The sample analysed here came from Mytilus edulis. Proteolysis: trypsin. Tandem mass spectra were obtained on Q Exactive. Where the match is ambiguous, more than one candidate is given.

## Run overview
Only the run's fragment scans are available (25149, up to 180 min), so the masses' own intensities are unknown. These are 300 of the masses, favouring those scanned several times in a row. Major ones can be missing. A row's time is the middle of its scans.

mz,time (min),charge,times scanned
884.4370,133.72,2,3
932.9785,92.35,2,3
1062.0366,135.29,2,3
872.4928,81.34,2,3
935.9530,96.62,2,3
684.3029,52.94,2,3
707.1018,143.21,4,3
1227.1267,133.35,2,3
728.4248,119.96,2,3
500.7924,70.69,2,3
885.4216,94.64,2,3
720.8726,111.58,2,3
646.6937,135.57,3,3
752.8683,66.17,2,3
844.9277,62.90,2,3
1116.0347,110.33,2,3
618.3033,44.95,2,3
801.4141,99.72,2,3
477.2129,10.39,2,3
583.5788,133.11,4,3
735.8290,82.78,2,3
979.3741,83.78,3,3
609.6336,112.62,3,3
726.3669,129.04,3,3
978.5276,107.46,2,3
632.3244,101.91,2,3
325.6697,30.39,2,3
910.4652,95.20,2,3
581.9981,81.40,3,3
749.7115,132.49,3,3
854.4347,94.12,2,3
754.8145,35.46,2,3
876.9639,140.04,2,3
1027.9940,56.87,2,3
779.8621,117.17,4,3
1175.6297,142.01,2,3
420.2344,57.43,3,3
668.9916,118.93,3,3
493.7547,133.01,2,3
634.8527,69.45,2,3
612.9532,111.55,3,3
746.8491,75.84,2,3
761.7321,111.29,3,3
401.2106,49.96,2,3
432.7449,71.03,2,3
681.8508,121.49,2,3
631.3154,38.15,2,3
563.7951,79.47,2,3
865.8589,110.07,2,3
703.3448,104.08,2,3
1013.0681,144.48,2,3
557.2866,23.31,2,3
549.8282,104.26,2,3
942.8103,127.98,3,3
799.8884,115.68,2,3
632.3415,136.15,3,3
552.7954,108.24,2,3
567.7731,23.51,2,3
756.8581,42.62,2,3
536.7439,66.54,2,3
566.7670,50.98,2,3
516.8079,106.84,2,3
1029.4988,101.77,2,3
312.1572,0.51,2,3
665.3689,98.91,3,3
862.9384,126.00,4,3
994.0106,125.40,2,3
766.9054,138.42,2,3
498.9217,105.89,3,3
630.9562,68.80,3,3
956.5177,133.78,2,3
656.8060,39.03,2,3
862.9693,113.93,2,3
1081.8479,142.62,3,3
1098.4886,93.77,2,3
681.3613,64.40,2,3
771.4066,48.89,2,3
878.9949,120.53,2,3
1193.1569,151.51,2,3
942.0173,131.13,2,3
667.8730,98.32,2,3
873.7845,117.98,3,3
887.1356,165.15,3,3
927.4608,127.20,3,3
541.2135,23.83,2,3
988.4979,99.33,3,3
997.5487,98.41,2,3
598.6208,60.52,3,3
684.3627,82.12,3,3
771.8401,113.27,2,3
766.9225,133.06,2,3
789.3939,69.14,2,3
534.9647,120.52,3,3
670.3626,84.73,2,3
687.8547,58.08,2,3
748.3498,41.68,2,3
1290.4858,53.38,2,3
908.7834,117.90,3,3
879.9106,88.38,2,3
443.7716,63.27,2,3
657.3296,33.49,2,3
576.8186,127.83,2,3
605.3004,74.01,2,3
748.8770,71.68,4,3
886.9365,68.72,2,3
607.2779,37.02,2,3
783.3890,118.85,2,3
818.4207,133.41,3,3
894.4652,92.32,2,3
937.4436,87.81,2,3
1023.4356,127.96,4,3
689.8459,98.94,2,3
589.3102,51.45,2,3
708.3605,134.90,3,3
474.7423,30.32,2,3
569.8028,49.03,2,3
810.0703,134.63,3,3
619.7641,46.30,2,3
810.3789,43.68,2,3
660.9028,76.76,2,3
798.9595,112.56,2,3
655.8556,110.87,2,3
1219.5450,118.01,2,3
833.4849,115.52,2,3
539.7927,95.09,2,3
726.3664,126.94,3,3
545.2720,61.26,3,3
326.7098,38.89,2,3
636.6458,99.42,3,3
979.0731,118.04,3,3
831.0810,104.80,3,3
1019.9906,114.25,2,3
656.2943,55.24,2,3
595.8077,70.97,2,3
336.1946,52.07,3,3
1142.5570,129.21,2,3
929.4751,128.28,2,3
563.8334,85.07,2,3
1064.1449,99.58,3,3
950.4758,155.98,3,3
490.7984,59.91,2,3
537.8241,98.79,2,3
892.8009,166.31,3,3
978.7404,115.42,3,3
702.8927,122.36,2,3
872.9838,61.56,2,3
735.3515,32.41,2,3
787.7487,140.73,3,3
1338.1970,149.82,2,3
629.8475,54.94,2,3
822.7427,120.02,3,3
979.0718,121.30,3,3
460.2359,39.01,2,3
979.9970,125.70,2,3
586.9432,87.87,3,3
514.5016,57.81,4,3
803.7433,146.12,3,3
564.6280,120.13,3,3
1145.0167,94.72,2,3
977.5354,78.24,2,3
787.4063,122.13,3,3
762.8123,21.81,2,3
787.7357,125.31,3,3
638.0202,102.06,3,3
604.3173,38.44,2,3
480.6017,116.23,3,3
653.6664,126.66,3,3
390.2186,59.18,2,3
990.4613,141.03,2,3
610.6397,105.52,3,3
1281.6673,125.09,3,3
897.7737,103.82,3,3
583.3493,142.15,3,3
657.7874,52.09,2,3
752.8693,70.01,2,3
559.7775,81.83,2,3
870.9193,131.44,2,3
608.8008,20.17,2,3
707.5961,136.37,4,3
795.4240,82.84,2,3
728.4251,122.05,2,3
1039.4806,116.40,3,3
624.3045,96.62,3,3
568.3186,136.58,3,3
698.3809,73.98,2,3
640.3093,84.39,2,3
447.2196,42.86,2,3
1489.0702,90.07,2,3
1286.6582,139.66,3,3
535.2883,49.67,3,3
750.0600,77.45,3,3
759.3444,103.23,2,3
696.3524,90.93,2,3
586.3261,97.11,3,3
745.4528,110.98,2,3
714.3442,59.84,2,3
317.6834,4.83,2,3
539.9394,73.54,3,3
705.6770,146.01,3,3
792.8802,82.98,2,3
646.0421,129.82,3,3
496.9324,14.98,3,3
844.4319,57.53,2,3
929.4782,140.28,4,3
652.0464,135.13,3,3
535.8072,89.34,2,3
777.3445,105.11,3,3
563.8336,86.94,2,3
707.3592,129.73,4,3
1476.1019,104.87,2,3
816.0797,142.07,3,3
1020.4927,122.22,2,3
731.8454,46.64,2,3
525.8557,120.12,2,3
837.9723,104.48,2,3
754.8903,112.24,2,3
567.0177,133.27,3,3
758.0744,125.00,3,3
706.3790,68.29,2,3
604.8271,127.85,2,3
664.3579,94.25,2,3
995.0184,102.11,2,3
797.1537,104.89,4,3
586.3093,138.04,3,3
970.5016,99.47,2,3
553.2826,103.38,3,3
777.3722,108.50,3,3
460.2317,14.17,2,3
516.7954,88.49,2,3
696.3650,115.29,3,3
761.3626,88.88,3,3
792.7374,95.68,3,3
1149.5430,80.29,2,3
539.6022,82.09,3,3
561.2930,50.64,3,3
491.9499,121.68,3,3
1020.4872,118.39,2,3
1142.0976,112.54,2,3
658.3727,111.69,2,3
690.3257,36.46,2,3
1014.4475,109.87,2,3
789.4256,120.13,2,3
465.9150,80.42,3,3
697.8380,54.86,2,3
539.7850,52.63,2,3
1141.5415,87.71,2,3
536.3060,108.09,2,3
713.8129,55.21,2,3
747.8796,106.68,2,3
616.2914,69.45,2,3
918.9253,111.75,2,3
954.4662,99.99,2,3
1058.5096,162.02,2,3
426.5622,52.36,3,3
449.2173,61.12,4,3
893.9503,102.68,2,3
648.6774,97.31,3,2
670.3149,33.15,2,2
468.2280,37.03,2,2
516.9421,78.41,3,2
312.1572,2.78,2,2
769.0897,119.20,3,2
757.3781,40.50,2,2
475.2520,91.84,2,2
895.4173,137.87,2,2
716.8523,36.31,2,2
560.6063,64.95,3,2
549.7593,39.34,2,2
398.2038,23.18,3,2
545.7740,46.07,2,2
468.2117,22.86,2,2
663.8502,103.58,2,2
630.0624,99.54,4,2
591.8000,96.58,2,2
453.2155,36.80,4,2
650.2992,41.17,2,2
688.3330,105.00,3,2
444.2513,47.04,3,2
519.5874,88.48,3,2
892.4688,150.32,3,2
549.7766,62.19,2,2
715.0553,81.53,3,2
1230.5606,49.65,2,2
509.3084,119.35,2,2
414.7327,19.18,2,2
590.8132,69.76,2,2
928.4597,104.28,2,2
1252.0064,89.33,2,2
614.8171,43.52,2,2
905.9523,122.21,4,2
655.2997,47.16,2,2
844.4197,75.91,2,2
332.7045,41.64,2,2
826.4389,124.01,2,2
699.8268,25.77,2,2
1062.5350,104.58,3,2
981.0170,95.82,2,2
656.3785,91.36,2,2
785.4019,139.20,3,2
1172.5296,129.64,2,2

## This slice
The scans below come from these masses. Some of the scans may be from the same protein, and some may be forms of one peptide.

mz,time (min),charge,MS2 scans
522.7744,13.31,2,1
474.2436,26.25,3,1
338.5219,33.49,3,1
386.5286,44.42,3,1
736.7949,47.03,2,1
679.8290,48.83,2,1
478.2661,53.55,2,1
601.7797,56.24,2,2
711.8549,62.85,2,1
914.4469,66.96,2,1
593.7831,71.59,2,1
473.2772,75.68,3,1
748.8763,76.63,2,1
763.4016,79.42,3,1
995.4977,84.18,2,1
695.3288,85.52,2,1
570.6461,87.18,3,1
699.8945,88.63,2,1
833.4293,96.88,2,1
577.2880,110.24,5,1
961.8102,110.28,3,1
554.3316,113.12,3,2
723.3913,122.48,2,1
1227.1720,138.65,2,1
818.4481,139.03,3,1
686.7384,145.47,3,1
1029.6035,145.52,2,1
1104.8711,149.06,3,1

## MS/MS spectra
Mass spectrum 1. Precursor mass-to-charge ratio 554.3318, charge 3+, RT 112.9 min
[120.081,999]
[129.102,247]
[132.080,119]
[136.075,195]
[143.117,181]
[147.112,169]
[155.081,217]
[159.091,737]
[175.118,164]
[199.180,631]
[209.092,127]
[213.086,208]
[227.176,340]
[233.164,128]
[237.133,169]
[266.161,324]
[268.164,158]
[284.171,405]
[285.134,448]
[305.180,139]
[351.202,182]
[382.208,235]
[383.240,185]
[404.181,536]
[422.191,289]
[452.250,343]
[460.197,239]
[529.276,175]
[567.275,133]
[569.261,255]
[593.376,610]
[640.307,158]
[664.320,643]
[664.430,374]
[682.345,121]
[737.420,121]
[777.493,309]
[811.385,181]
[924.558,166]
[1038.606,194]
Putative peptide: ILEPGINFLAPIVHK (confident)
Source protein: Uncharacterized protein C16G5.07c,Stomatin-like protein 2, mitochondrial (MEDL_5440, A0A8S3Q175)
Annotated peaks:
m/z 120.08: imm. F
m/z 129.10: y1-H2O
m/z 147.11: y1
m/z 199.18: a2
m/z 227.18: b2
m/z 266.16: y2-H2O
m/z 268.16: internal PGI
m/z 284.17: y2
m/z 382.21: internal PGIN
m/z 383.24: y3
m/z 529.28: internal PGINF
m/z 593.38: y5
m/z 737.42: b7
m/z 777.49: y7
m/z 924.56: y8
m/z 1038.61: y9
Likely interfering peptide: HFHFLEWPDFSAK (3+, m/z 554.27): b2 285.13, y3 305.18, b3 422.19, y4 452.25, y5 567.28, b4 569.26, b5 682.35, b6 811.39

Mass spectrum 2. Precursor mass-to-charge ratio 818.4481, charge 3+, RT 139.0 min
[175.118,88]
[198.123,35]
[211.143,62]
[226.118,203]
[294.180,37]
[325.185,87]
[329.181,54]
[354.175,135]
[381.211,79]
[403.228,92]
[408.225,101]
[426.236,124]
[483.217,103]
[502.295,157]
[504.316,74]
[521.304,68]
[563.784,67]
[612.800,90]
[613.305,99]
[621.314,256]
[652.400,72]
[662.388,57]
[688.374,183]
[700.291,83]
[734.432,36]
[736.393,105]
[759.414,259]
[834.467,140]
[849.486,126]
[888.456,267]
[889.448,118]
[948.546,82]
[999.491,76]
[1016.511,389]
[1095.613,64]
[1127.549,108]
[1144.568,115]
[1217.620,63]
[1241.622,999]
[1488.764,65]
Putative peptide: GGTPINTIIVFVPQQEAWVVER (probable)
Source protein: Uncharacterized protein C16G5.07c,Stomatin-like protein 2, mitochondrial (MEDL_5440, A0A8S3Q175)
Annotated peaks:
m/z 175.12: y1
m/z 198.12: internal PQ-CO
m/z 211.14: internal PI
m/z 226.12: internal PQ
m/z 325.19: internal PIN
m/z 329.18: internal INT
m/z 354.18: internal PQQ
m/z 403.23: y3
m/z 408.23: b5-H2O
m/z 426.24: b5
m/z 483.22: internal PQQE
m/z 502.30: y4
m/z 563.78: y9-H2O++
m/z 612.80: y10-NH3++
m/z 613.31: y10-NH3++ isotope
m/z 621.31: y10++
m/z 652.40: internal PINTII
m/z 688.37: y5
m/z 736.39: b8-H2O
m/z 759.41: y6
m/z 849.49: b9-H2O
m/z 888.46: y7
m/z 948.55: b10-H2O
m/z 999.49: y8-NH3
m/z 1016.51: y8
m/z 1095.61: b11-H2O
m/z 1127.55: y9-NH3
m/z 1144.57: y9
m/z 1241.62: y10

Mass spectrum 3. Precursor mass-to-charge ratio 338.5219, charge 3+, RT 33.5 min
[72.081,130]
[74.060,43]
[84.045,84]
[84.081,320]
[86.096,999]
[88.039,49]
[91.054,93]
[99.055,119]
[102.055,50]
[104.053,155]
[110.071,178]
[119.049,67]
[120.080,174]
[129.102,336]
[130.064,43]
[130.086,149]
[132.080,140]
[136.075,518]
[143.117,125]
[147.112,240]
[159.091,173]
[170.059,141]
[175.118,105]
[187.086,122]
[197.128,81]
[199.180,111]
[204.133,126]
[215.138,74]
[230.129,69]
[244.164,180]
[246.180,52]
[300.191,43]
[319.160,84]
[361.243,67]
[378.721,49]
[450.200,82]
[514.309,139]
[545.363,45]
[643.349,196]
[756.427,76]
Putative peptide: AWLENRPK (confident)
Source protein: HPGDS (MEDL_23777, A0A8S3RTS7)
Annotated peaks:
m/z 74.06: y1++
m/z 84.05: imm. E-H2O
m/z 84.08: imm. K-NH3
m/z 86.10: imm. L/I
m/z 102.06: imm. E
m/z 129.10: y1-H2O
m/z 130.09: y1-NH3
m/z 147.11: y1
m/z 159.09: imm. W
m/z 230.13: a2
m/z 244.16: y2
m/z 378.72: y6++
m/z 514.31: y4
m/z 643.35: y5
m/z 756.43: y6

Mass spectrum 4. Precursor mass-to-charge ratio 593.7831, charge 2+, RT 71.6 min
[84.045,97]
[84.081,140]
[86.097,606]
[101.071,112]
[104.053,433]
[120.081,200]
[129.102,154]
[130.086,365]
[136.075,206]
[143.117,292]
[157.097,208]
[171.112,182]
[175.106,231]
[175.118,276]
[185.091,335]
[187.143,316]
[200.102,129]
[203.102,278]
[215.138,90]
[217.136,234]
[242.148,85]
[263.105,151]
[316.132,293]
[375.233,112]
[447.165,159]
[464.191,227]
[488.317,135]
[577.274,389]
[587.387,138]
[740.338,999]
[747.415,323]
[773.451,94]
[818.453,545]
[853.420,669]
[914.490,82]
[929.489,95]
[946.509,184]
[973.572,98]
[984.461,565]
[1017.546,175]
Putative peptide: TTMLYIC[Carbamidomethyl]ER (confident)
Source protein: NAD(P)H oxidase (H2O2-forming) (MEDL_7909, A0A8S3QDP3)
Annotated peaks:
m/z 84.05: imm. E-H2O
m/z 86.10: imm. L/I
m/z 104.05: imm. M
m/z 136.08: imm. Y
m/z 175.11: a2
m/z 175.12: y1
m/z 185.09: b2-H2O
m/z 203.10: b2
m/z 316.13: b3-H2O
m/z 447.17: y3-NH3
m/z 464.19: y3
m/z 577.27: y4
m/z 740.34: y5
m/z 853.42: y6
m/z 984.46: y7

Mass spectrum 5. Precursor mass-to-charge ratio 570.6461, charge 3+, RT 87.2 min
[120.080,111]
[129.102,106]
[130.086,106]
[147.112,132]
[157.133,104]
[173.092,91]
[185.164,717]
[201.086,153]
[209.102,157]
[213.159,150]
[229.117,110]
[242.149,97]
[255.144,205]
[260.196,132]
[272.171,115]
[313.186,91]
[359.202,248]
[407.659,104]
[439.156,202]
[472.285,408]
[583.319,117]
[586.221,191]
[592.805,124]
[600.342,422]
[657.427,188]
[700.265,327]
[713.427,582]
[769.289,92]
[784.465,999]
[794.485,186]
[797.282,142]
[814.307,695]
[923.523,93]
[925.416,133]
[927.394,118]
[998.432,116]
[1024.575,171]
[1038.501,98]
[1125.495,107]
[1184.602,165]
Putative peptide: LVEALC[Carbamidomethyl]TEHGINLLK (confident)
Source protein: 40S ribosomal protein S12 (MEDL_8657, A0A8S3QDN3)
Annotated peaks:
m/z 129.10: y1-H2O
m/z 130.09: y1-NH3
m/z 147.11: y1
m/z 185.16: a2
m/z 213.16: b2
m/z 260.20: y2
m/z 592.81: y10++
m/z 657.43: y6
m/z 794.49: y7
m/z 923.52: y8
m/z 1024.58: y9
m/z 1184.60: y10

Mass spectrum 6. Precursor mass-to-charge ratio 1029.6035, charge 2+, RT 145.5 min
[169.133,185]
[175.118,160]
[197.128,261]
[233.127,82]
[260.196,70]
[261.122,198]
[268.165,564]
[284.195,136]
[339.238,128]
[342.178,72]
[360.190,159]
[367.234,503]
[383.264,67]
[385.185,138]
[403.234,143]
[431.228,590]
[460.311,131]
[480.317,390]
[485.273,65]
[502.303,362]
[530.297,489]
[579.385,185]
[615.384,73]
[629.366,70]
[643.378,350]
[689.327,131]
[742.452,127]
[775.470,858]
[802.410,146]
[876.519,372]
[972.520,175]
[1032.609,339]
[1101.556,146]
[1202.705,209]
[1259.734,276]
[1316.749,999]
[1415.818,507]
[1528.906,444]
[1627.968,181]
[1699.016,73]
Putative peptide: YPVAVLVGGGIGVTPFASILK (confident)
Source protein: NAD(P)H oxidase (H2O2-forming) (MEDL_7909, A0A8S3QDP3)
Annotated peaks:
m/z 169.13: internal PV-CO
m/z 197.13: internal PV
m/z 233.13: a2
m/z 260.20: y2
m/z 261.12: b2
m/z 268.17: internal PVA
m/z 284.20: internal AVL
m/z 342.18: b3-H2O
m/z 360.19: b3
m/z 367.23: internal PVAV
m/z 383.26: internal VAVL
m/z 403.23: a4
m/z 431.23: b4
m/z 460.31: y4
m/z 480.32: internal PVAVL
m/z 502.30: a5
m/z 530.30: b5
m/z 579.39: internal PVAVLV
m/z 615.38: a6
m/z 629.37: internal PFASIL
m/z 643.38: b6
m/z 742.45: b7
m/z 775.47: y7
m/z 876.52: y8
m/z 1032.61: y10
m/z 1202.71: y12
m/z 1259.73: y13
m/z 1316.75: y14
m/z 1415.82: y15
m/z 1528.91: y16
m/z 1627.97: y17
m/z 1699.02: y18

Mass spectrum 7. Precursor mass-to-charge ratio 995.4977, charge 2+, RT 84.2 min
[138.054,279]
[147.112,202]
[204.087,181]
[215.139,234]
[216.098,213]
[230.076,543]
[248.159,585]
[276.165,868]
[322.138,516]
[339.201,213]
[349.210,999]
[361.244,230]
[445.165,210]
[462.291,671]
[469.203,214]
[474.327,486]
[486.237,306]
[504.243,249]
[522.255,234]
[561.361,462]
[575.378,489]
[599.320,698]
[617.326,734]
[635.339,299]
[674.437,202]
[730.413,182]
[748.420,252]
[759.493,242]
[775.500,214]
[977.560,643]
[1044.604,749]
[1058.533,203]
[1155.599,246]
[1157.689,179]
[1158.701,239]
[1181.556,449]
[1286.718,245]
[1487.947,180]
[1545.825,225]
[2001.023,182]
Putative peptide: not identified

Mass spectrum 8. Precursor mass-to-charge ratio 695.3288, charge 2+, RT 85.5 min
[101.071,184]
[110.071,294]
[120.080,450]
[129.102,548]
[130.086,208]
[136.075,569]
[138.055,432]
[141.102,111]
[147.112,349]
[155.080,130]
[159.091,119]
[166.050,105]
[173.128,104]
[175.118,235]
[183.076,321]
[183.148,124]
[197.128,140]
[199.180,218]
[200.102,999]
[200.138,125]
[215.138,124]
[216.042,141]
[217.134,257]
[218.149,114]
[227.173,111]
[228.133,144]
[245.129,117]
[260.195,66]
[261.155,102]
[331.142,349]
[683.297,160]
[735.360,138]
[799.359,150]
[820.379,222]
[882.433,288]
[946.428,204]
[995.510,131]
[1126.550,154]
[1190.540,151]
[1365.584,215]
Putative peptide: AQMIFNM[Oxidation]YDIK (confident)
Source protein: NAD(P)H oxidase (H2O2-forming) (MEDL_7909, A0A8S3QDP3)
Annotated peaks:
m/z 101.07: imm. Q
m/z 120.08: imm. F
m/z 129.10: y1-H2O
m/z 130.09: y1-NH3
m/z 136.08: imm. Y
m/z 147.11: y1
m/z 183.08: b2-NH3
m/z 200.10: b2
m/z 217.13: internal MI-CO
m/z 245.13: internal MI
m/z 260.20: y2
m/z 261.16: internal IF
m/z 331.14: b3
m/z 735.36: y6-CH4SO
m/z 799.36: y6
m/z 882.43: y7-CH4SO
m/z 946.43: y7
m/z 995.51: y8-CH4SO
m/z 1126.55: y9-CH4SO
m/z 1190.54: y9

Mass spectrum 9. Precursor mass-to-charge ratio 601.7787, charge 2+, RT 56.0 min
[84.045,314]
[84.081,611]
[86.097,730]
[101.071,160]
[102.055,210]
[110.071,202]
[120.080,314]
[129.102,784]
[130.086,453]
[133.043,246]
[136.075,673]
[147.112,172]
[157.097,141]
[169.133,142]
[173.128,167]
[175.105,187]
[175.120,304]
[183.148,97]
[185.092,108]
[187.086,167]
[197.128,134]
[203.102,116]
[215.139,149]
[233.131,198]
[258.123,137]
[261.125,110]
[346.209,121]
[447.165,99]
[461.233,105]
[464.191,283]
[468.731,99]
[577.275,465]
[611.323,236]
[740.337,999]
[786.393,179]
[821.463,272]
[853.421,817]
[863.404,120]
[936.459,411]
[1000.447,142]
Relative to scan 4, this peptide measures about 15.99 Da heavier. Recurring here: that scan's b2, y1, y3, y4, y5 and y6. Shifted by that mass: that scan's y7 to 1000.45.
Putative peptide: TTM[Oxidation]LYIC[Carbamidomethyl]ER (confident)
Source protein: NAD(P)H oxidase (H2O2-forming) (MEDL_7909, A0A8S3QDP3)
Annotated peaks:
m/z 84.05: imm. E-H2O
m/z 86.10: imm. L/I
m/z 102.06: imm. E
m/z 133.04: imm. C(cam)
m/z 136.08: imm. Y
m/z 175.11: a2
m/z 175.12: y1
m/z 185.09: b2-H2O
m/z 203.10: b2
m/z 233.13: internal M[Oxidation]L-CO
m/z 261.13: internal M[Oxidation]L
m/z 447.17: y3-NH3
m/z 464.19: y3
m/z 577.28: y4
m/z 740.34: y5
m/z 853.42: y6
m/z 936.46: y7-CH4SO
m/z 1000.45: y7

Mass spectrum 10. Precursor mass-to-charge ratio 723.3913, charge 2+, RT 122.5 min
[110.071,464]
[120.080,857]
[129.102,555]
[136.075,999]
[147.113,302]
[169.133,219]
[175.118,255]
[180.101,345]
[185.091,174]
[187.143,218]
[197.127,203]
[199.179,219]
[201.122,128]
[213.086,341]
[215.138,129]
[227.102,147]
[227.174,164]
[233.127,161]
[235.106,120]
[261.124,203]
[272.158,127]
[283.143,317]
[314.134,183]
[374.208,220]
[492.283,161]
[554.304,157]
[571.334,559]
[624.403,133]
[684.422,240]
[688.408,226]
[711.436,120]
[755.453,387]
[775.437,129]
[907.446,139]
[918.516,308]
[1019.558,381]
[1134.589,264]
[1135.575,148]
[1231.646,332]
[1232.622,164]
Putative peptide: ITPDTYALPWLR (confident)
Source protein: TBC1D23 (MEDL_9533, A0A8S3QCV9)
Annotated peaks:
m/z 136.08: imm. Y
m/z 175.12: y1
m/z 185.09: internal PD-CO
m/z 187.14: a2
m/z 197.13: b2-H2O
m/z 213.09: internal PD
m/z 215.14: b2
m/z 235.11: internal YA
m/z 314.13: internal TPD
m/z 554.30: y4-NH3
m/z 571.33: y4
m/z 684.42: y5
m/z 755.45: y6
m/z 918.52: y7
m/z 1019.56: y8
m/z 1134.59: y9
m/z 1231.65: y10

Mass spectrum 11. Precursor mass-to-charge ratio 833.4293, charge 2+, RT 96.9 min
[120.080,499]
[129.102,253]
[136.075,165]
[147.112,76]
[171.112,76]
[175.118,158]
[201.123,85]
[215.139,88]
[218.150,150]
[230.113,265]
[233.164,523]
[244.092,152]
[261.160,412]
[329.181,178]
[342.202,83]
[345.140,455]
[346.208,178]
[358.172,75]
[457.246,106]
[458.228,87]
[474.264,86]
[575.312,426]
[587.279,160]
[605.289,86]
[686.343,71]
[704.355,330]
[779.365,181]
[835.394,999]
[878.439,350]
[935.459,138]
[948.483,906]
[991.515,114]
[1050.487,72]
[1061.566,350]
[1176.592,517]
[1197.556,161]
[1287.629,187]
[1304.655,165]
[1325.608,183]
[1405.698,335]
Putative peptide: IFTQDIIMETQQAK (confident)
Source protein: STX1A (MEDL_1266, A0A8S3PPB4)
Annotated peaks:
m/z 120.08: imm. F
m/z 129.10: y1-H2O
m/z 147.11: y1
m/z 201.12: y2-NH3
m/z 218.15: y2
m/z 230.11: internal TQ
m/z 233.16: a2
m/z 244.09: internal QD
m/z 261.16: b2
m/z 329.18: y3-NH3
m/z 342.20: internal DII
m/z 345.14: internal TQD
m/z 346.21: y3
m/z 358.17: internal TQQ
m/z 457.25: y4-NH3
m/z 474.26: y4
m/z 575.31: y5
m/z 587.28: b5-H2O
m/z 605.29: b5
m/z 686.34: y6-H2O
m/z 704.36: y6
m/z 835.39: y7
m/z 948.48: y8
m/z 1061.57: y9
m/z 1176.59: y10
m/z 1287.63: y11-NH3
m/z 1304.66: y11
m/z 1405.70: y12

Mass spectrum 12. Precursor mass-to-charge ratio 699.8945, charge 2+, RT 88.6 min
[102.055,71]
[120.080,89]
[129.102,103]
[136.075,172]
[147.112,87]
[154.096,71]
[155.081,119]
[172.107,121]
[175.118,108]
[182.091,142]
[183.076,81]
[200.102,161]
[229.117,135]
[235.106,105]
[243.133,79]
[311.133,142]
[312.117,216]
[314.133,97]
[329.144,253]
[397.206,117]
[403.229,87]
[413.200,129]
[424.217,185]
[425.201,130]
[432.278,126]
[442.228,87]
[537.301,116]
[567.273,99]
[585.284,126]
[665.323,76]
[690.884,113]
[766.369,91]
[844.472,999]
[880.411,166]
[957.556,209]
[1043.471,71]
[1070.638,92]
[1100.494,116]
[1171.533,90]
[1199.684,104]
Putative peptide: QAELLPSEVTALK (confident)
Source protein: NAD(P)H oxidase (H2O2-forming) (MEDL_7909, A0A8S3QDP3)
Annotated peaks:
m/z 102.06: imm. E
m/z 129.10: y1-H2O
m/z 147.11: y1
m/z 172.11: a2
m/z 182.09: b2-H2O
m/z 183.08: b2-NH3
m/z 200.10: b2
m/z 229.12: internal EV
m/z 243.13: internal EL
m/z 311.13: b3-H2O
m/z 312.12: b3-NH3
m/z 314.13: internal PSE
m/z 329.14: b3
m/z 413.20: internal PSEV
m/z 424.22: b4-H2O
m/z 425.20: b4-NH3
m/z 432.28: y4
m/z 442.23: b4
m/z 537.30: b5-H2O
m/z 585.28: internal PSEVTA
m/z 690.88: p-H2O++
m/z 844.47: y8
m/z 957.56: y9
m/z 1070.64: y10
m/z 1199.68: y11

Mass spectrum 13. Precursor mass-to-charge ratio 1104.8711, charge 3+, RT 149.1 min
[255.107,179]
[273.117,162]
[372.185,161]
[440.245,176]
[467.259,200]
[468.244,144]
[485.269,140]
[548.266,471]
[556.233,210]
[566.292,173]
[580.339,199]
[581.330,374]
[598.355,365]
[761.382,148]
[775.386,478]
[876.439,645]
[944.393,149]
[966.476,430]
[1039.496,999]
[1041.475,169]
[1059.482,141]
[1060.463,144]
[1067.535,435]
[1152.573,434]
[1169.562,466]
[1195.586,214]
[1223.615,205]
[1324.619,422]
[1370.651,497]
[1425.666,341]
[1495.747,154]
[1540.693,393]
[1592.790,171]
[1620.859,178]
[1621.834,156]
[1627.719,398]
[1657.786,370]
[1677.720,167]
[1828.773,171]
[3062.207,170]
Putative peptide: GNTVLLPANTGDVSSMVSQAM[Oxidation]AIYTNLSEANK (probable)
Source protein: Uncharacterized protein C16G5.07c,Stomatin-like protein 2, mitochondrial (MEDL_5440, A0A8S3Q175)
Annotated peaks:
m/z 255.11: b3-H2O
m/z 273.12: b3
m/z 372.19: b4
m/z 467.26: b5-H2O
m/z 468.24: b5-NH3
m/z 485.27: b5
m/z 548.27: y5
m/z 556.23: internal PANTGD
m/z 580.34: b6-H2O
m/z 581.33: b6-NH3
m/z 598.36: b6
m/z 775.39: y7
m/z 876.44: y8
m/z 1039.50: y9
m/z 1152.57: y10
m/z 1223.62: y11
m/z 1370.65: y12

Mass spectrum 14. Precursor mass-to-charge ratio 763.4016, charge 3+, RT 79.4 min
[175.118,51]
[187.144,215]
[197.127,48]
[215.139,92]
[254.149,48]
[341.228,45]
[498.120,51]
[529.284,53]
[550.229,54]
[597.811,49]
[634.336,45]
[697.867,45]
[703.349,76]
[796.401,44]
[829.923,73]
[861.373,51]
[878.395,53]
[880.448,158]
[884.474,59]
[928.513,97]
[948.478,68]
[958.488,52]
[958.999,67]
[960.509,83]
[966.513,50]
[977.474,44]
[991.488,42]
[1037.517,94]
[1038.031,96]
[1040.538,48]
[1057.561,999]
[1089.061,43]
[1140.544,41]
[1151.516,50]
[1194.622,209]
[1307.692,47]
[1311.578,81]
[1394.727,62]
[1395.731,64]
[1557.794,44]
Putative peptide: LTGTGVTTYSLHPGSINTELAR (confident)
Source protein: RDH12 (MEDL_53201, A0A8S3UEN6)
Annotated peaks:
m/z 175.12: y1
m/z 187.14: a2
m/z 197.13: b2-H2O
m/z 215.14: b2
m/z 254.15: b3-H2O
m/z 341.23: y3-H2O
m/z 529.28: y10++
m/z 597.81: y11++
m/z 697.87: y13++
m/z 829.92: y15++
m/z 880.45: y16++
m/z 958.49: y18++
m/z 960.51: y9
m/z 1037.52: y20++
m/z 1040.54: y10-NH3
m/z 1057.56: y10
m/z 1194.62: y11
m/z 1307.69: y12
m/z 1394.73: y13
m/z 1395.73: y13 isotope
m/z 1557.79: y14

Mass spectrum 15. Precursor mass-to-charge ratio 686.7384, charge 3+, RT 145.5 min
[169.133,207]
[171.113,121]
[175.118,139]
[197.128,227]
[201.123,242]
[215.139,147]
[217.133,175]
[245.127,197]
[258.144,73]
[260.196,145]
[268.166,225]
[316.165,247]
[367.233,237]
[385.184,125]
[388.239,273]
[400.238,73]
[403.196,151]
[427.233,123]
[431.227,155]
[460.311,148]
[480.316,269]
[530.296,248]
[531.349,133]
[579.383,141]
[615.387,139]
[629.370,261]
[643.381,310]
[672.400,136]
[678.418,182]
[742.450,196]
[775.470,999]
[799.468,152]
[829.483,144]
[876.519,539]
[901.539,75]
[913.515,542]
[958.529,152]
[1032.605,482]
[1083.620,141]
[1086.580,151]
The same neutral mass as scan 6, at another charge and at about the same time. The peaks in common include scan 6's b5, b6, b7, y2, y4, y7, y8 and y10.
Putative peptide: YPVAVLVGGGIGVTPFASILK (confident)
Source protein: NAD(P)H oxidase (H2O2-forming) (MEDL_7909, A0A8S3QDP3)
Annotated peaks:
m/z 169.13: internal PV-CO
m/z 171.11: internal VA
m/z 197.13: internal PV
m/z 201.12: internal VT
m/z 217.13: internal PF-CO
m/z 245.13: internal PF
m/z 258.14: internal GVT
m/z 260.20: y2
m/z 268.17: internal PVA
m/z 316.17: internal PFA
m/z 367.23: internal PVAV
m/z 388.24: y7++
m/z 403.20: internal PFAS
m/z 431.23: b4
m/z 460.31: y4
m/z 480.32: internal PVAVL
m/z 530.30: b5
m/z 531.35: y5
m/z 579.38: internal PVAVLV
m/z 615.39: a6
m/z 643.38: b6
m/z 678.42: y6
m/z 742.45: b7
m/z 775.47: y7
m/z 799.47: b8
m/z 876.52: y8
m/z 913.52: b10
m/z 1032.61: y10
m/z 1083.62: b12

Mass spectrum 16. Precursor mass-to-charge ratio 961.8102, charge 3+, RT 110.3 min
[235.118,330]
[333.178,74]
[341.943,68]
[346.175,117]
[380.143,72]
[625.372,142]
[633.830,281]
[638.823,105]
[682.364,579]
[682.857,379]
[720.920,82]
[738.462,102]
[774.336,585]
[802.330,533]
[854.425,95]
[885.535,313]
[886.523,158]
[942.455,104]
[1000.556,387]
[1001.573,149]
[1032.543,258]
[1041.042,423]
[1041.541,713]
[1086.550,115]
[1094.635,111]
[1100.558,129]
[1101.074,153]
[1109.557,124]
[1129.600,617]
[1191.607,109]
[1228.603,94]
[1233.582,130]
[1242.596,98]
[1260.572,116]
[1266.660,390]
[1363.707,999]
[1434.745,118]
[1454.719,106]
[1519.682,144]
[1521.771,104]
Putative peptide: LGDSEYHPFTLTSAPHEDFLSLHIR with an M+1 precursor (confident)
Source protein: NAD(P)H oxidase (H2O2-forming) (MEDL_7909, A0A8S3QDP3)
Annotated peaks:
m/z 235.12: internal HP
m/z 346.18: internal PFT
m/z 380.14: internal SEY
m/z 625.37: y5
m/z 633.83: y10++
m/z 682.36: y11++
m/z 738.46: y6
m/z 774.34: a7
m/z 802.33: b7
m/z 885.54: y7
m/z 1000.56: y8
m/z 1032.54: y18-NH3++
m/z 1041.04: y18++
m/z 1041.54: y18++ isotope
m/z 1100.56: y19-H2O++
m/z 1101.07: y19-NH3++
m/z 1109.56: y19++
m/z 1129.60: y9
m/z 1242.60: b11-H2O
m/z 1260.57: b11
m/z 1266.66: y10
m/z 1363.71: y11
m/z 1434.75: y12
m/z 1519.68: b14
m/z 1521.77: y13

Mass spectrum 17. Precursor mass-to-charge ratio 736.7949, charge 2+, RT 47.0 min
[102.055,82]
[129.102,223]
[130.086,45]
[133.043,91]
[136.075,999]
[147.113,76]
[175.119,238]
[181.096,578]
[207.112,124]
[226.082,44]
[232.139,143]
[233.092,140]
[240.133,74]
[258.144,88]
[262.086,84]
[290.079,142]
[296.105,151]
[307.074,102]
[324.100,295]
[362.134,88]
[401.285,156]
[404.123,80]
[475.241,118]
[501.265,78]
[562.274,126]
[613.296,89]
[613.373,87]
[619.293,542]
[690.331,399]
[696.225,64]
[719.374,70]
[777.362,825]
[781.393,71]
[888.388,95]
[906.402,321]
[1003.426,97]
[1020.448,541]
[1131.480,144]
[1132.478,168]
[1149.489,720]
Putative peptide: YC[Carbamidomethyl]ENESAGSGWGR (confident)
Source protein: TROVE2 (MEDL_36959, A0A8S3ST50)
Annotated peaks:
m/z 102.06: imm. E
m/z 133.04: imm. C(cam)
m/z 136.08: imm. Y
m/z 175.12: y1
m/z 232.14: y2
m/z 262.09: internal C[Carbamidomethyl]E-CO
m/z 290.08: internal C[Carbamidomethyl]E
m/z 296.11: a2
m/z 324.10: b2
m/z 404.12: internal C[Carbamidomethyl]EN
m/z 475.24: y4
m/z 562.27: y5
m/z 619.29: y6
m/z 690.33: y7
m/z 696.23: b5
m/z 777.36: y8
m/z 888.39: y9-H2O
m/z 906.40: y9
m/z 1003.43: y10-NH3
m/z 1020.45: y10
m/z 1131.48: y11-H2O
m/z 1132.48: y11-H2O isotope
m/z 1149.49: y11

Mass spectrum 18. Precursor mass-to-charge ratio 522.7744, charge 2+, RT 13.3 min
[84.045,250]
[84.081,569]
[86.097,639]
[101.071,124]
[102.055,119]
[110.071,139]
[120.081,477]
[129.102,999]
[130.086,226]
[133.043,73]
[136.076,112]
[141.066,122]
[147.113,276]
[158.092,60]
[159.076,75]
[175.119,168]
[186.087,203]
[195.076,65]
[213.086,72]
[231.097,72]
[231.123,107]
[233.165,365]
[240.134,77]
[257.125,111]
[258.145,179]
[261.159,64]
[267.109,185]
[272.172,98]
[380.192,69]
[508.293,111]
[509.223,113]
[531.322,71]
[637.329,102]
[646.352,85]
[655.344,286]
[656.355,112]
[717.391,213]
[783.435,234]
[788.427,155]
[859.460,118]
Putative peptide: ANAAADDIKR (confident)
Source protein: RDH12 (MEDL_53201, A0A8S3UEN6)
Annotated peaks:
m/z 84.08: imm. K-NH3
m/z 86.10: imm. L/I
m/z 158.09: a2
m/z 175.12: y1
m/z 186.09: b2
m/z 257.13: b3
m/z 531.32: y4
m/z 646.35: y5
m/z 717.39: y6
m/z 788.43: y7
m/z 859.46: y8

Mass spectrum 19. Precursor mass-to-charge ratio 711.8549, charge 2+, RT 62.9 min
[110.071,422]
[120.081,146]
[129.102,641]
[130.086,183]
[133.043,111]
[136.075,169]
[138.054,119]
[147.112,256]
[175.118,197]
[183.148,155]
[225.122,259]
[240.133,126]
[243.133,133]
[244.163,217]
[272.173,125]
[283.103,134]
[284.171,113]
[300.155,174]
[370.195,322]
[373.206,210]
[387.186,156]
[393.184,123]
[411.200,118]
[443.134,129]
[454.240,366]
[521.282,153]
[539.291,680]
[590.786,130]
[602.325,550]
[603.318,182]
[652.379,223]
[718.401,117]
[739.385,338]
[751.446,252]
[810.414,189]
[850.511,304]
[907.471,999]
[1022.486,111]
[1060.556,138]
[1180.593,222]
Putative peptide: [Acetyl]-SLGTDPAHGIQER (confident)
Source protein: DNAH (MEDL_47557, A0A8S3TML9)
Annotated peaks:
m/z 110.07: imm. H
m/z 175.12: y1
m/z 225.12: b2-H2O
m/z 243.13: b2
m/z 300.16: b3
m/z 370.20: y6++
m/z 387.19: internal LGTD
m/z 454.24: y8++
m/z 590.79: y11++
m/z 602.33: y5
m/z 739.39: y6
m/z 810.41: y7
m/z 907.47: y8

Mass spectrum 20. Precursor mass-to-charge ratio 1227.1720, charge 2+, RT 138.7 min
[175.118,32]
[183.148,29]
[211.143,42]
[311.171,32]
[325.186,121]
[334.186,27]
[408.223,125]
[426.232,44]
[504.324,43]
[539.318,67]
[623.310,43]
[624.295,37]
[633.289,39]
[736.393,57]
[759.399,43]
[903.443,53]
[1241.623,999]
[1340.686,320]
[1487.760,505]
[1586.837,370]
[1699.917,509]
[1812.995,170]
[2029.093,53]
The same neutral mass as scan 2, at another charge and at about the same time. Recurring here: scan 2's b5, y1 and y10.
Putative peptide: GGTPINTIIVFVPQQEAWVVER (probable)
Source protein: Uncharacterized protein C16G5.07c,Stomatin-like protein 2, mitochondrial (MEDL_5440, A0A8S3Q175)
Annotated peaks:
m/z 175.12: y1
m/z 183.15: internal PI-CO
m/z 211.14: internal PI
m/z 325.19: internal PIN
m/z 408.22: b5-H2O
m/z 426.23: b5
m/z 539.32: internal PINTI
m/z 623.31: b7-H2O
m/z 624.30: b7-NH3
m/z 736.39: b8-H2O
m/z 1241.62: y10
m/z 1340.69: y11
m/z 1487.76: y12
m/z 1586.84: y13
m/z 1699.92: y14
m/z 1813.00: y15

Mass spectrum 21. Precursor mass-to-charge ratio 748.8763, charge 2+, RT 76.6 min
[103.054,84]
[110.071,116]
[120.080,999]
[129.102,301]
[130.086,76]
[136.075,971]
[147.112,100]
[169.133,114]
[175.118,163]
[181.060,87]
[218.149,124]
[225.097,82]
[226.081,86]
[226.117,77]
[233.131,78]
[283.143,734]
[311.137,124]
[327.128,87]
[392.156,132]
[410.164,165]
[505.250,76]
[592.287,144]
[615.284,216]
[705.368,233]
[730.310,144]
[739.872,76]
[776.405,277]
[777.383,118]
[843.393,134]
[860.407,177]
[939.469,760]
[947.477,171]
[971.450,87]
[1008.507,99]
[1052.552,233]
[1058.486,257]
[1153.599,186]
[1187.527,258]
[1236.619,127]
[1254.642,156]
Putative peptide: QNTTIYALSVC[Carbamidomethyl]AR (confident)
Source protein: TROVE2 (MEDL_36959, A0A8S3ST50)
Annotated peaks:
m/z 136.08: imm. Y
m/z 175.12: y1
m/z 225.10: b2-H2O
m/z 226.08: b2-NH3
m/z 327.13: b3-NH3
m/z 505.25: y4
m/z 592.29: y5
m/z 705.37: y6
m/z 739.87: p-H2O++
m/z 776.41: y7
m/z 939.47: y8
m/z 1052.55: y9
m/z 1153.60: y10
m/z 1254.64: y11
Likely interfering peptide: FYESQIDYYNR (2+, m/z 749.34): b2 311.14, y4 615.28, y5 730.31, y6 843.39, y7 971.45, y8 1058.49, y9 1187.53

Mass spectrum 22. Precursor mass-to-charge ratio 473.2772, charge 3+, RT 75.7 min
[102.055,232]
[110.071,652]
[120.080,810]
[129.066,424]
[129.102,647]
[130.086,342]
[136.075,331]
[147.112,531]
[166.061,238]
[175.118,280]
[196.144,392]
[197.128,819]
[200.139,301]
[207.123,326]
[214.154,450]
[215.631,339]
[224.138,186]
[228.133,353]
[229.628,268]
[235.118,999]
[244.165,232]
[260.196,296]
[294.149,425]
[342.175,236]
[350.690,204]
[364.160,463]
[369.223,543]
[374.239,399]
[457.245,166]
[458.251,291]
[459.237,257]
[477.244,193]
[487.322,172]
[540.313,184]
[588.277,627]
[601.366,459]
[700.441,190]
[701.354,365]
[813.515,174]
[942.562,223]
Putative peptide: QIPHELVNINLK (confident)
Source protein: Glutathione S-transferase omega (MEDL_40796, A0A8S3TAG4)
Annotated peaks:
m/z 102.06: imm. E
m/z 110.07: imm. H
m/z 129.10: y1-H2O
m/z 130.09: y1-NH3
m/z 147.11: y1
m/z 200.14: internal NI-CO
m/z 207.12: internal PH-CO
m/z 214.15: a2
m/z 224.14: b2-H2O
m/z 228.13: internal NI
m/z 229.63: b4-H2O++
m/z 235.12: internal PH
m/z 244.17: y4++
m/z 260.20: y2
m/z 294.15: b5-H2O++
m/z 342.18: internal NIN
m/z 350.69: b6-H2O++
m/z 364.16: internal PHE
m/z 374.24: y3
m/z 457.25: b8-H2O++
m/z 458.25: b4-H2O
m/z 459.24: b4-NH3
m/z 477.24: internal IPHE
m/z 487.32: y4
m/z 540.31: y9++
m/z 588.28: b5-NH3
m/z 601.37: y5
m/z 701.35: b6-NH3
m/z 813.52: y7
m/z 942.56: y8

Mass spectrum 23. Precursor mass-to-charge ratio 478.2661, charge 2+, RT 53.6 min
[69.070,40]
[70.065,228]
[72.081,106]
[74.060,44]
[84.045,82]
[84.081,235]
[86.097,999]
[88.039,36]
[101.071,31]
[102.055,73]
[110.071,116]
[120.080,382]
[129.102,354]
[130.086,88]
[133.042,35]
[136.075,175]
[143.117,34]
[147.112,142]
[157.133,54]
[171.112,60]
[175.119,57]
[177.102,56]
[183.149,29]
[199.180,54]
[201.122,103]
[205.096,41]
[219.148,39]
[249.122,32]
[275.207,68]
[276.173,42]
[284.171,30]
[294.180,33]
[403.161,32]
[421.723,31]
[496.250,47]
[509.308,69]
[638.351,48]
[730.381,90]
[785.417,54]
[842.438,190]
Putative peptide: IGFESFKK (confident)
Source protein: NAD(P)H oxidase (H2O2-forming) (MEDL_7909, A0A8S3QDP3)
Annotated peaks:
m/z 84.05: imm. E-H2O
m/z 84.08: imm. K-NH3
m/z 86.10: imm. L/I
m/z 102.06: imm. E
m/z 120.08: imm. F
m/z 129.10: y1-H2O
m/z 130.09: y1-NH3
m/z 143.12: a2
m/z 147.11: y1
m/z 171.11: b2
m/z 177.10: internal GF-CO
m/z 205.10: internal GF
m/z 275.21: y2
m/z 421.72: y7++
m/z 509.31: y4
m/z 638.35: y5
m/z 785.42: y6
m/z 842.44: y7

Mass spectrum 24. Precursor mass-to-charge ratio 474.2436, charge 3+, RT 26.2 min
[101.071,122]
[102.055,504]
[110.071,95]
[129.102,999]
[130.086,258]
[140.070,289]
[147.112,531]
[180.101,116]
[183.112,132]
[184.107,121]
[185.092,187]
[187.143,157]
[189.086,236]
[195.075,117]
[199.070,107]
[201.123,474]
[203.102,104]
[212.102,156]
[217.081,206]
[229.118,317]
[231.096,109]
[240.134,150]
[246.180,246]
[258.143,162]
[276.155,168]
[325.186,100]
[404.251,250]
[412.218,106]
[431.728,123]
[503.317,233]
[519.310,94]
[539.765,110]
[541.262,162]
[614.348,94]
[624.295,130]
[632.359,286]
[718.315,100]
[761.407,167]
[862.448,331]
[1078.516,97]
Putative peptide: QTLSETEEVKEK (confident)
Source protein: Uncharacterized protein C16G5.07c,Stomatin-like protein 2, mitochondrial (MEDL_5440, A0A8S3Q175)
Annotated peaks:
m/z 101.07: a1
m/z 102.06: imm. E
m/z 129.10: y1-H2O
m/z 130.09: y1-NH3
m/z 147.11: y1
m/z 183.11: internal LS-H2O
m/z 189.09: internal SE-CO
m/z 199.07: internal SE-H2O
m/z 201.12: internal LS
m/z 203.10: internal ET-CO
m/z 212.10: b2-H2O
m/z 217.08: internal SE
m/z 229.12: internal EV
m/z 231.10: internal ET
m/z 258.14: y2-H2O
m/z 276.16: y2
m/z 325.19: b3-H2O
m/z 404.25: y3
m/z 412.22: b4-H2O
m/z 431.73: y7++
m/z 503.32: y4
m/z 539.77: y9++
m/z 541.26: b5-H2O
m/z 614.35: y5-H2O
m/z 632.36: y5
m/z 761.41: y6
m/z 862.45: y7
m/z 1078.52: y9

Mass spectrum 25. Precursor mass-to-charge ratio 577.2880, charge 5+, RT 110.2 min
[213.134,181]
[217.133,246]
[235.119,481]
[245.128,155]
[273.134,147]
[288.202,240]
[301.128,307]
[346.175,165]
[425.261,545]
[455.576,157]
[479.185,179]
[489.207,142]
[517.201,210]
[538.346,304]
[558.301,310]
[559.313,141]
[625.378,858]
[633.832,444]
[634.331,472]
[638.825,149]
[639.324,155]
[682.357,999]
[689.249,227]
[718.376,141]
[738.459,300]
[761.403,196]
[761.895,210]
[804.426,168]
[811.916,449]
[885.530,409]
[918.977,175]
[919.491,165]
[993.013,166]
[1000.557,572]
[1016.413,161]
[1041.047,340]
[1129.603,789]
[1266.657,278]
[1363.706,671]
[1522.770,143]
Putative peptide: LGDSEYHPFTLTSAPHEDFLSLHIR (confident)
Source protein: NAD(P)H oxidase (H2O2-forming) (MEDL_7909, A0A8S3QDP3)
Annotated peaks:
m/z 213.13: y3++
m/z 217.13: internal PF-CO
m/z 235.12: internal HP
m/z 245.13: internal PF
m/z 273.13: internal YH-CO
m/z 288.20: y2
m/z 301.13: internal YH
m/z 346.18: internal PFT
m/z 425.26: y3
m/z 479.19: internal PHED
m/z 517.20: internal SEYH
m/z 538.35: y4
m/z 625.38: y5
m/z 633.83: y10++
m/z 634.33: y10++ isotope
m/z 682.36: y11++
m/z 738.46: y6
m/z 811.92: y14++
m/z 885.53: y7
m/z 918.98: y16++
m/z 1000.56: y8
m/z 1041.05: y18++
m/z 1129.60: y9
m/z 1266.66: y10
m/z 1363.71: y11

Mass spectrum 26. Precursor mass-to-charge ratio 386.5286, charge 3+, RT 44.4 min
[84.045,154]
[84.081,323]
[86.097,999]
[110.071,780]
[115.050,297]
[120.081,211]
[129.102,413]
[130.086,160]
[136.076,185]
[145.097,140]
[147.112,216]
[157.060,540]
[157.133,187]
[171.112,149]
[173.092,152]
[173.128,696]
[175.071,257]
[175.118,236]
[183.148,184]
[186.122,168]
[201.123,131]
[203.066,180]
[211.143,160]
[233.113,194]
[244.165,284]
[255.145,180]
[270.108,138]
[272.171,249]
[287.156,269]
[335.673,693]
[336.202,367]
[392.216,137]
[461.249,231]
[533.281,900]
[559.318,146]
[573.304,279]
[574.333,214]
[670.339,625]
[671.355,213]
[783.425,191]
Putative peptide: SDTALHFNPR (confident)
Source protein: Galectin (MEDL_41145, A0A8S3TGA0)
Annotated peaks:
m/z 86.10: imm. L/I
m/z 110.07: imm. H
m/z 120.08: imm. F
m/z 145.10: internal TA-CO
m/z 173.09: internal TA
m/z 175.07: a2
m/z 175.12: y1
m/z 203.07: b2
m/z 255.15: y2-NH3
m/z 272.17: y2
m/z 335.67: y5++
m/z 392.22: y6++
m/z 533.28: y4
m/z 670.34: y5
m/z 783.43: y6

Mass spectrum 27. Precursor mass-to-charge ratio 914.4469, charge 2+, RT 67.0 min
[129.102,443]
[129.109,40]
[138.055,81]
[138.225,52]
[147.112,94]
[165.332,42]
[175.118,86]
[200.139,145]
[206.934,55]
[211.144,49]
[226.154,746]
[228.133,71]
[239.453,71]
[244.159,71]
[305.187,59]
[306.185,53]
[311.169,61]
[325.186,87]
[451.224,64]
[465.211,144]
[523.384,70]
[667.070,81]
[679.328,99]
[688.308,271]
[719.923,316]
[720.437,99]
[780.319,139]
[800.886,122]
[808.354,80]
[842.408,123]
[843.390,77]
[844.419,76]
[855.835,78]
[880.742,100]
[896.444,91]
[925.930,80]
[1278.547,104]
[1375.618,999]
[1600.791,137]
Putative peptide: NLPKPGTDYYTIC[Carbamidomethyl]GTK (confident)
Source protein: DUF7802 domain-containing protein (MEDL_52675, A0A8S3U8Y9)
Annotated peaks:
m/z 129.10: y1-H2O
m/z 147.11: y1
m/z 200.14: a2
m/z 211.14: internal LP
m/z 226.15: internal PK
m/z 228.13: b2
m/z 305.19: y3
m/z 325.19: b3
m/z 465.21: y4
m/z 688.31: y12++
m/z 800.89: y14++
m/z 842.41: y7
m/z 1278.55: y11
m/z 1375.62: y12
m/z 1600.79: y14

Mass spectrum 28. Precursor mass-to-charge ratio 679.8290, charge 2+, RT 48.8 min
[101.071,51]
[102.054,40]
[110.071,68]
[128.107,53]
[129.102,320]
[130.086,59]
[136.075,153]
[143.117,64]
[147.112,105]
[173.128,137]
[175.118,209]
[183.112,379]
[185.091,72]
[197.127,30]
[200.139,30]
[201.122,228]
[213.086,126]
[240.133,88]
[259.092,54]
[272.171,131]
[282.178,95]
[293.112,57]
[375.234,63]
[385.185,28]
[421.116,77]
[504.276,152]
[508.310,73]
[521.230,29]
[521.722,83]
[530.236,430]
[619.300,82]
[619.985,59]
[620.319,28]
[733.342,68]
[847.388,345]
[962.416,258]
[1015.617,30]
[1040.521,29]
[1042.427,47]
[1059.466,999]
Putative peptide: VTVPDNNDESIR (confident)
Source protein: SVIL (MEDL_26651, A0A8S3S181)
Annotated peaks:
m/z 102.05: imm. E
m/z 173.13: a2
m/z 175.12: y1
m/z 183.11: b2-H2O
m/z 185.09: internal PD-CO
m/z 197.13: internal VP
m/z 201.12: b2
m/z 213.09: internal PD
m/z 282.18: b3-H2O
m/z 375.23: y3
m/z 504.28: y4
m/z 521.23: y9-H2O++
m/z 521.72: y9-NH3++
m/z 530.24: y9++
m/z 619.30: y5
m/z 733.34: y6
m/z 847.39: y7
m/z 962.42: y8
m/z 1059.47: y9

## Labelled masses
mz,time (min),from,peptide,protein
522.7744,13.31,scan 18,ANAAADDIKR,RDH12 (A0A8S3UEN6)
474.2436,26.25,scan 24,QTLSETEEVKEK,"Uncharacterized protein C16G5.07c,Stomatin-like protein 2, mitochondrial (A0A8S3Q175)"
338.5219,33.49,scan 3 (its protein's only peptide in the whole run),AWLENRPK,HPGDS (A0A8S3RTS7) (rests on one peptide)
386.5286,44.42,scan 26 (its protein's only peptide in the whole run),SDTALHFNPR,Galectin (A0A8S3TGA0) (rests on one peptide)
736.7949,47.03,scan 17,YC[Carbamidomethyl]ENESAGSGWGR,TROVE2 (A0A8S3ST50)
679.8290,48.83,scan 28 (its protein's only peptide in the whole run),VTVPDNNDESIR,SVIL (A0A8S3S181) (rests on one peptide)
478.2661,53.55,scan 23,IGFESFKK,NAD(P)H oxidase (H2O2-forming) (A0A8S3QDP3)
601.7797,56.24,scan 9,TTM[Oxidation]LYIC[Carbamidomethyl]ER,NAD(P)H oxidase (H2O2-forming) (A0A8S3QDP3)
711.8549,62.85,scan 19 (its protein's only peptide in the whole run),[Acetyl]-SLGTDPAHGIQER,DNAH (A0A8S3TML9) (rests on one peptide)
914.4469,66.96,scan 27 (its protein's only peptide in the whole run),NLPKPGTDYYTIC[Carbamidomethyl]GTK,DUF7802 domain-containing protein (A0A8S3U8Y9) (rests on one peptide)
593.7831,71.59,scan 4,TTMLYIC[Carbamidomethyl]ER,NAD(P)H oxidase (H2O2-forming) (A0A8S3QDP3)
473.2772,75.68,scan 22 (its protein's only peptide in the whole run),QIPHELVNINLK,Glutathione S-transferase omega (A0A8S3TAG4) (rests on one peptide)
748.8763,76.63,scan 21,QNTTIYALSVC[Carbamidomethyl]AR,TROVE2 (A0A8S3ST50)
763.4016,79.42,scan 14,LTGTGVTTYSLHPGSINTELAR,RDH12 (A0A8S3UEN6)
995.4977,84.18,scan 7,no label,-
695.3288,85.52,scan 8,AQMIFNM[Oxidation]YDIK,NAD(P)H oxidase (H2O2-forming) (A0A8S3QDP3)
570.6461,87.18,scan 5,LVEALC[Carbamidomethyl]TEHGINLLK,40S ribosomal protein S12 (A0A8S3QDN3)
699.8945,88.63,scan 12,QAELLPSEVTALK,NAD(P)H oxidase (H2O2-forming) (A0A8S3QDP3)
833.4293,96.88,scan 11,IFTQDIIMETQQAK,STX1A (A0A8S3PPB4)
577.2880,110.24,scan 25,LGDSEYHPFTLTSAPHEDFLSLHIR,NAD(P)H oxidase (H2O2-forming) (A0A8S3QDP3)
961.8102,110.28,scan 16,LGDSEYHPFTLTSAPHEDFLSLHIR with an M+1 precursor,NAD(P)H oxidase (H2O2-forming) (A0A8S3QDP3)
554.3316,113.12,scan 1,ILEPGINFLAPIVHK,"Uncharacterized protein C16G5.07c,Stomatin-like protein 2, mitochondrial (A0A8S3Q175)"
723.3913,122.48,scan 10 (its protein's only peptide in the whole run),ITPDTYALPWLR,TBC1D23 (A0A8S3QCV9) (rests on one peptide)
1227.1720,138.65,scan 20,GGTPINTIIVFVPQQEAWVVER,"Uncharacterized protein C16G5.07c,Stomatin-like protein 2, mitochondrial (A0A8S3Q175)"
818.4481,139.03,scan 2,GGTPINTIIVFVPQQEAWVVER,"Uncharacterized protein C16G5.07c,Stomatin-like protein 2, mitochondrial (A0A8S3Q175)"
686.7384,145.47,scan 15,YPVAVLVGGGIGVTPFASILK,NAD(P)H oxidase (H2O2-forming) (A0A8S3QDP3)
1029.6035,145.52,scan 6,YPVAVLVGGGIGVTPFASILK,NAD(P)H oxidase (H2O2-forming) (A0A8S3QDP3)
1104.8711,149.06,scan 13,GNTVLLPANTGDVSSMVSQAM[Oxidation]AIYTNLSEANK,"Uncharacterized protein C16G5.07c,Stomatin-like protein 2, mitochondrial (A0A8S3Q175)"

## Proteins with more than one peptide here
- Scans 1, 2, 13, 20 and 24: 4 peptides of Uncharacterized protein C16G5.07c,Stomatin-like protein 2, mitochondrial (MEDL_5440, A0A8S3Q175). These scans cover residues 29-50, 57-71, 263-294 and 297-308 of its 342 residues.
- Scans 4, 6, 8, 9, 12, 15, 16, 23 and 25: 6 peptides of NAD(P)H oxidase (H2O2-forming) (MEDL_7909, A0A8S3QDP3). These scans cover residues 909-919, 968-975, 1298-1310, 1332-1356, 1399-1419 and 1484-1492 of its 1571 residues.
- Scans 14 and 18: 2 peptides of RDH12 (MEDL_53201, A0A8S3UEN6). These scans cover residues 85-94 and 229-250 of its 329 residues.
- Scans 17 and 21: 2 peptides of TROVE2 (MEDL_36959, A0A8S3ST50). These scans cover residues 97-109 and 139-151 of its 553 residues.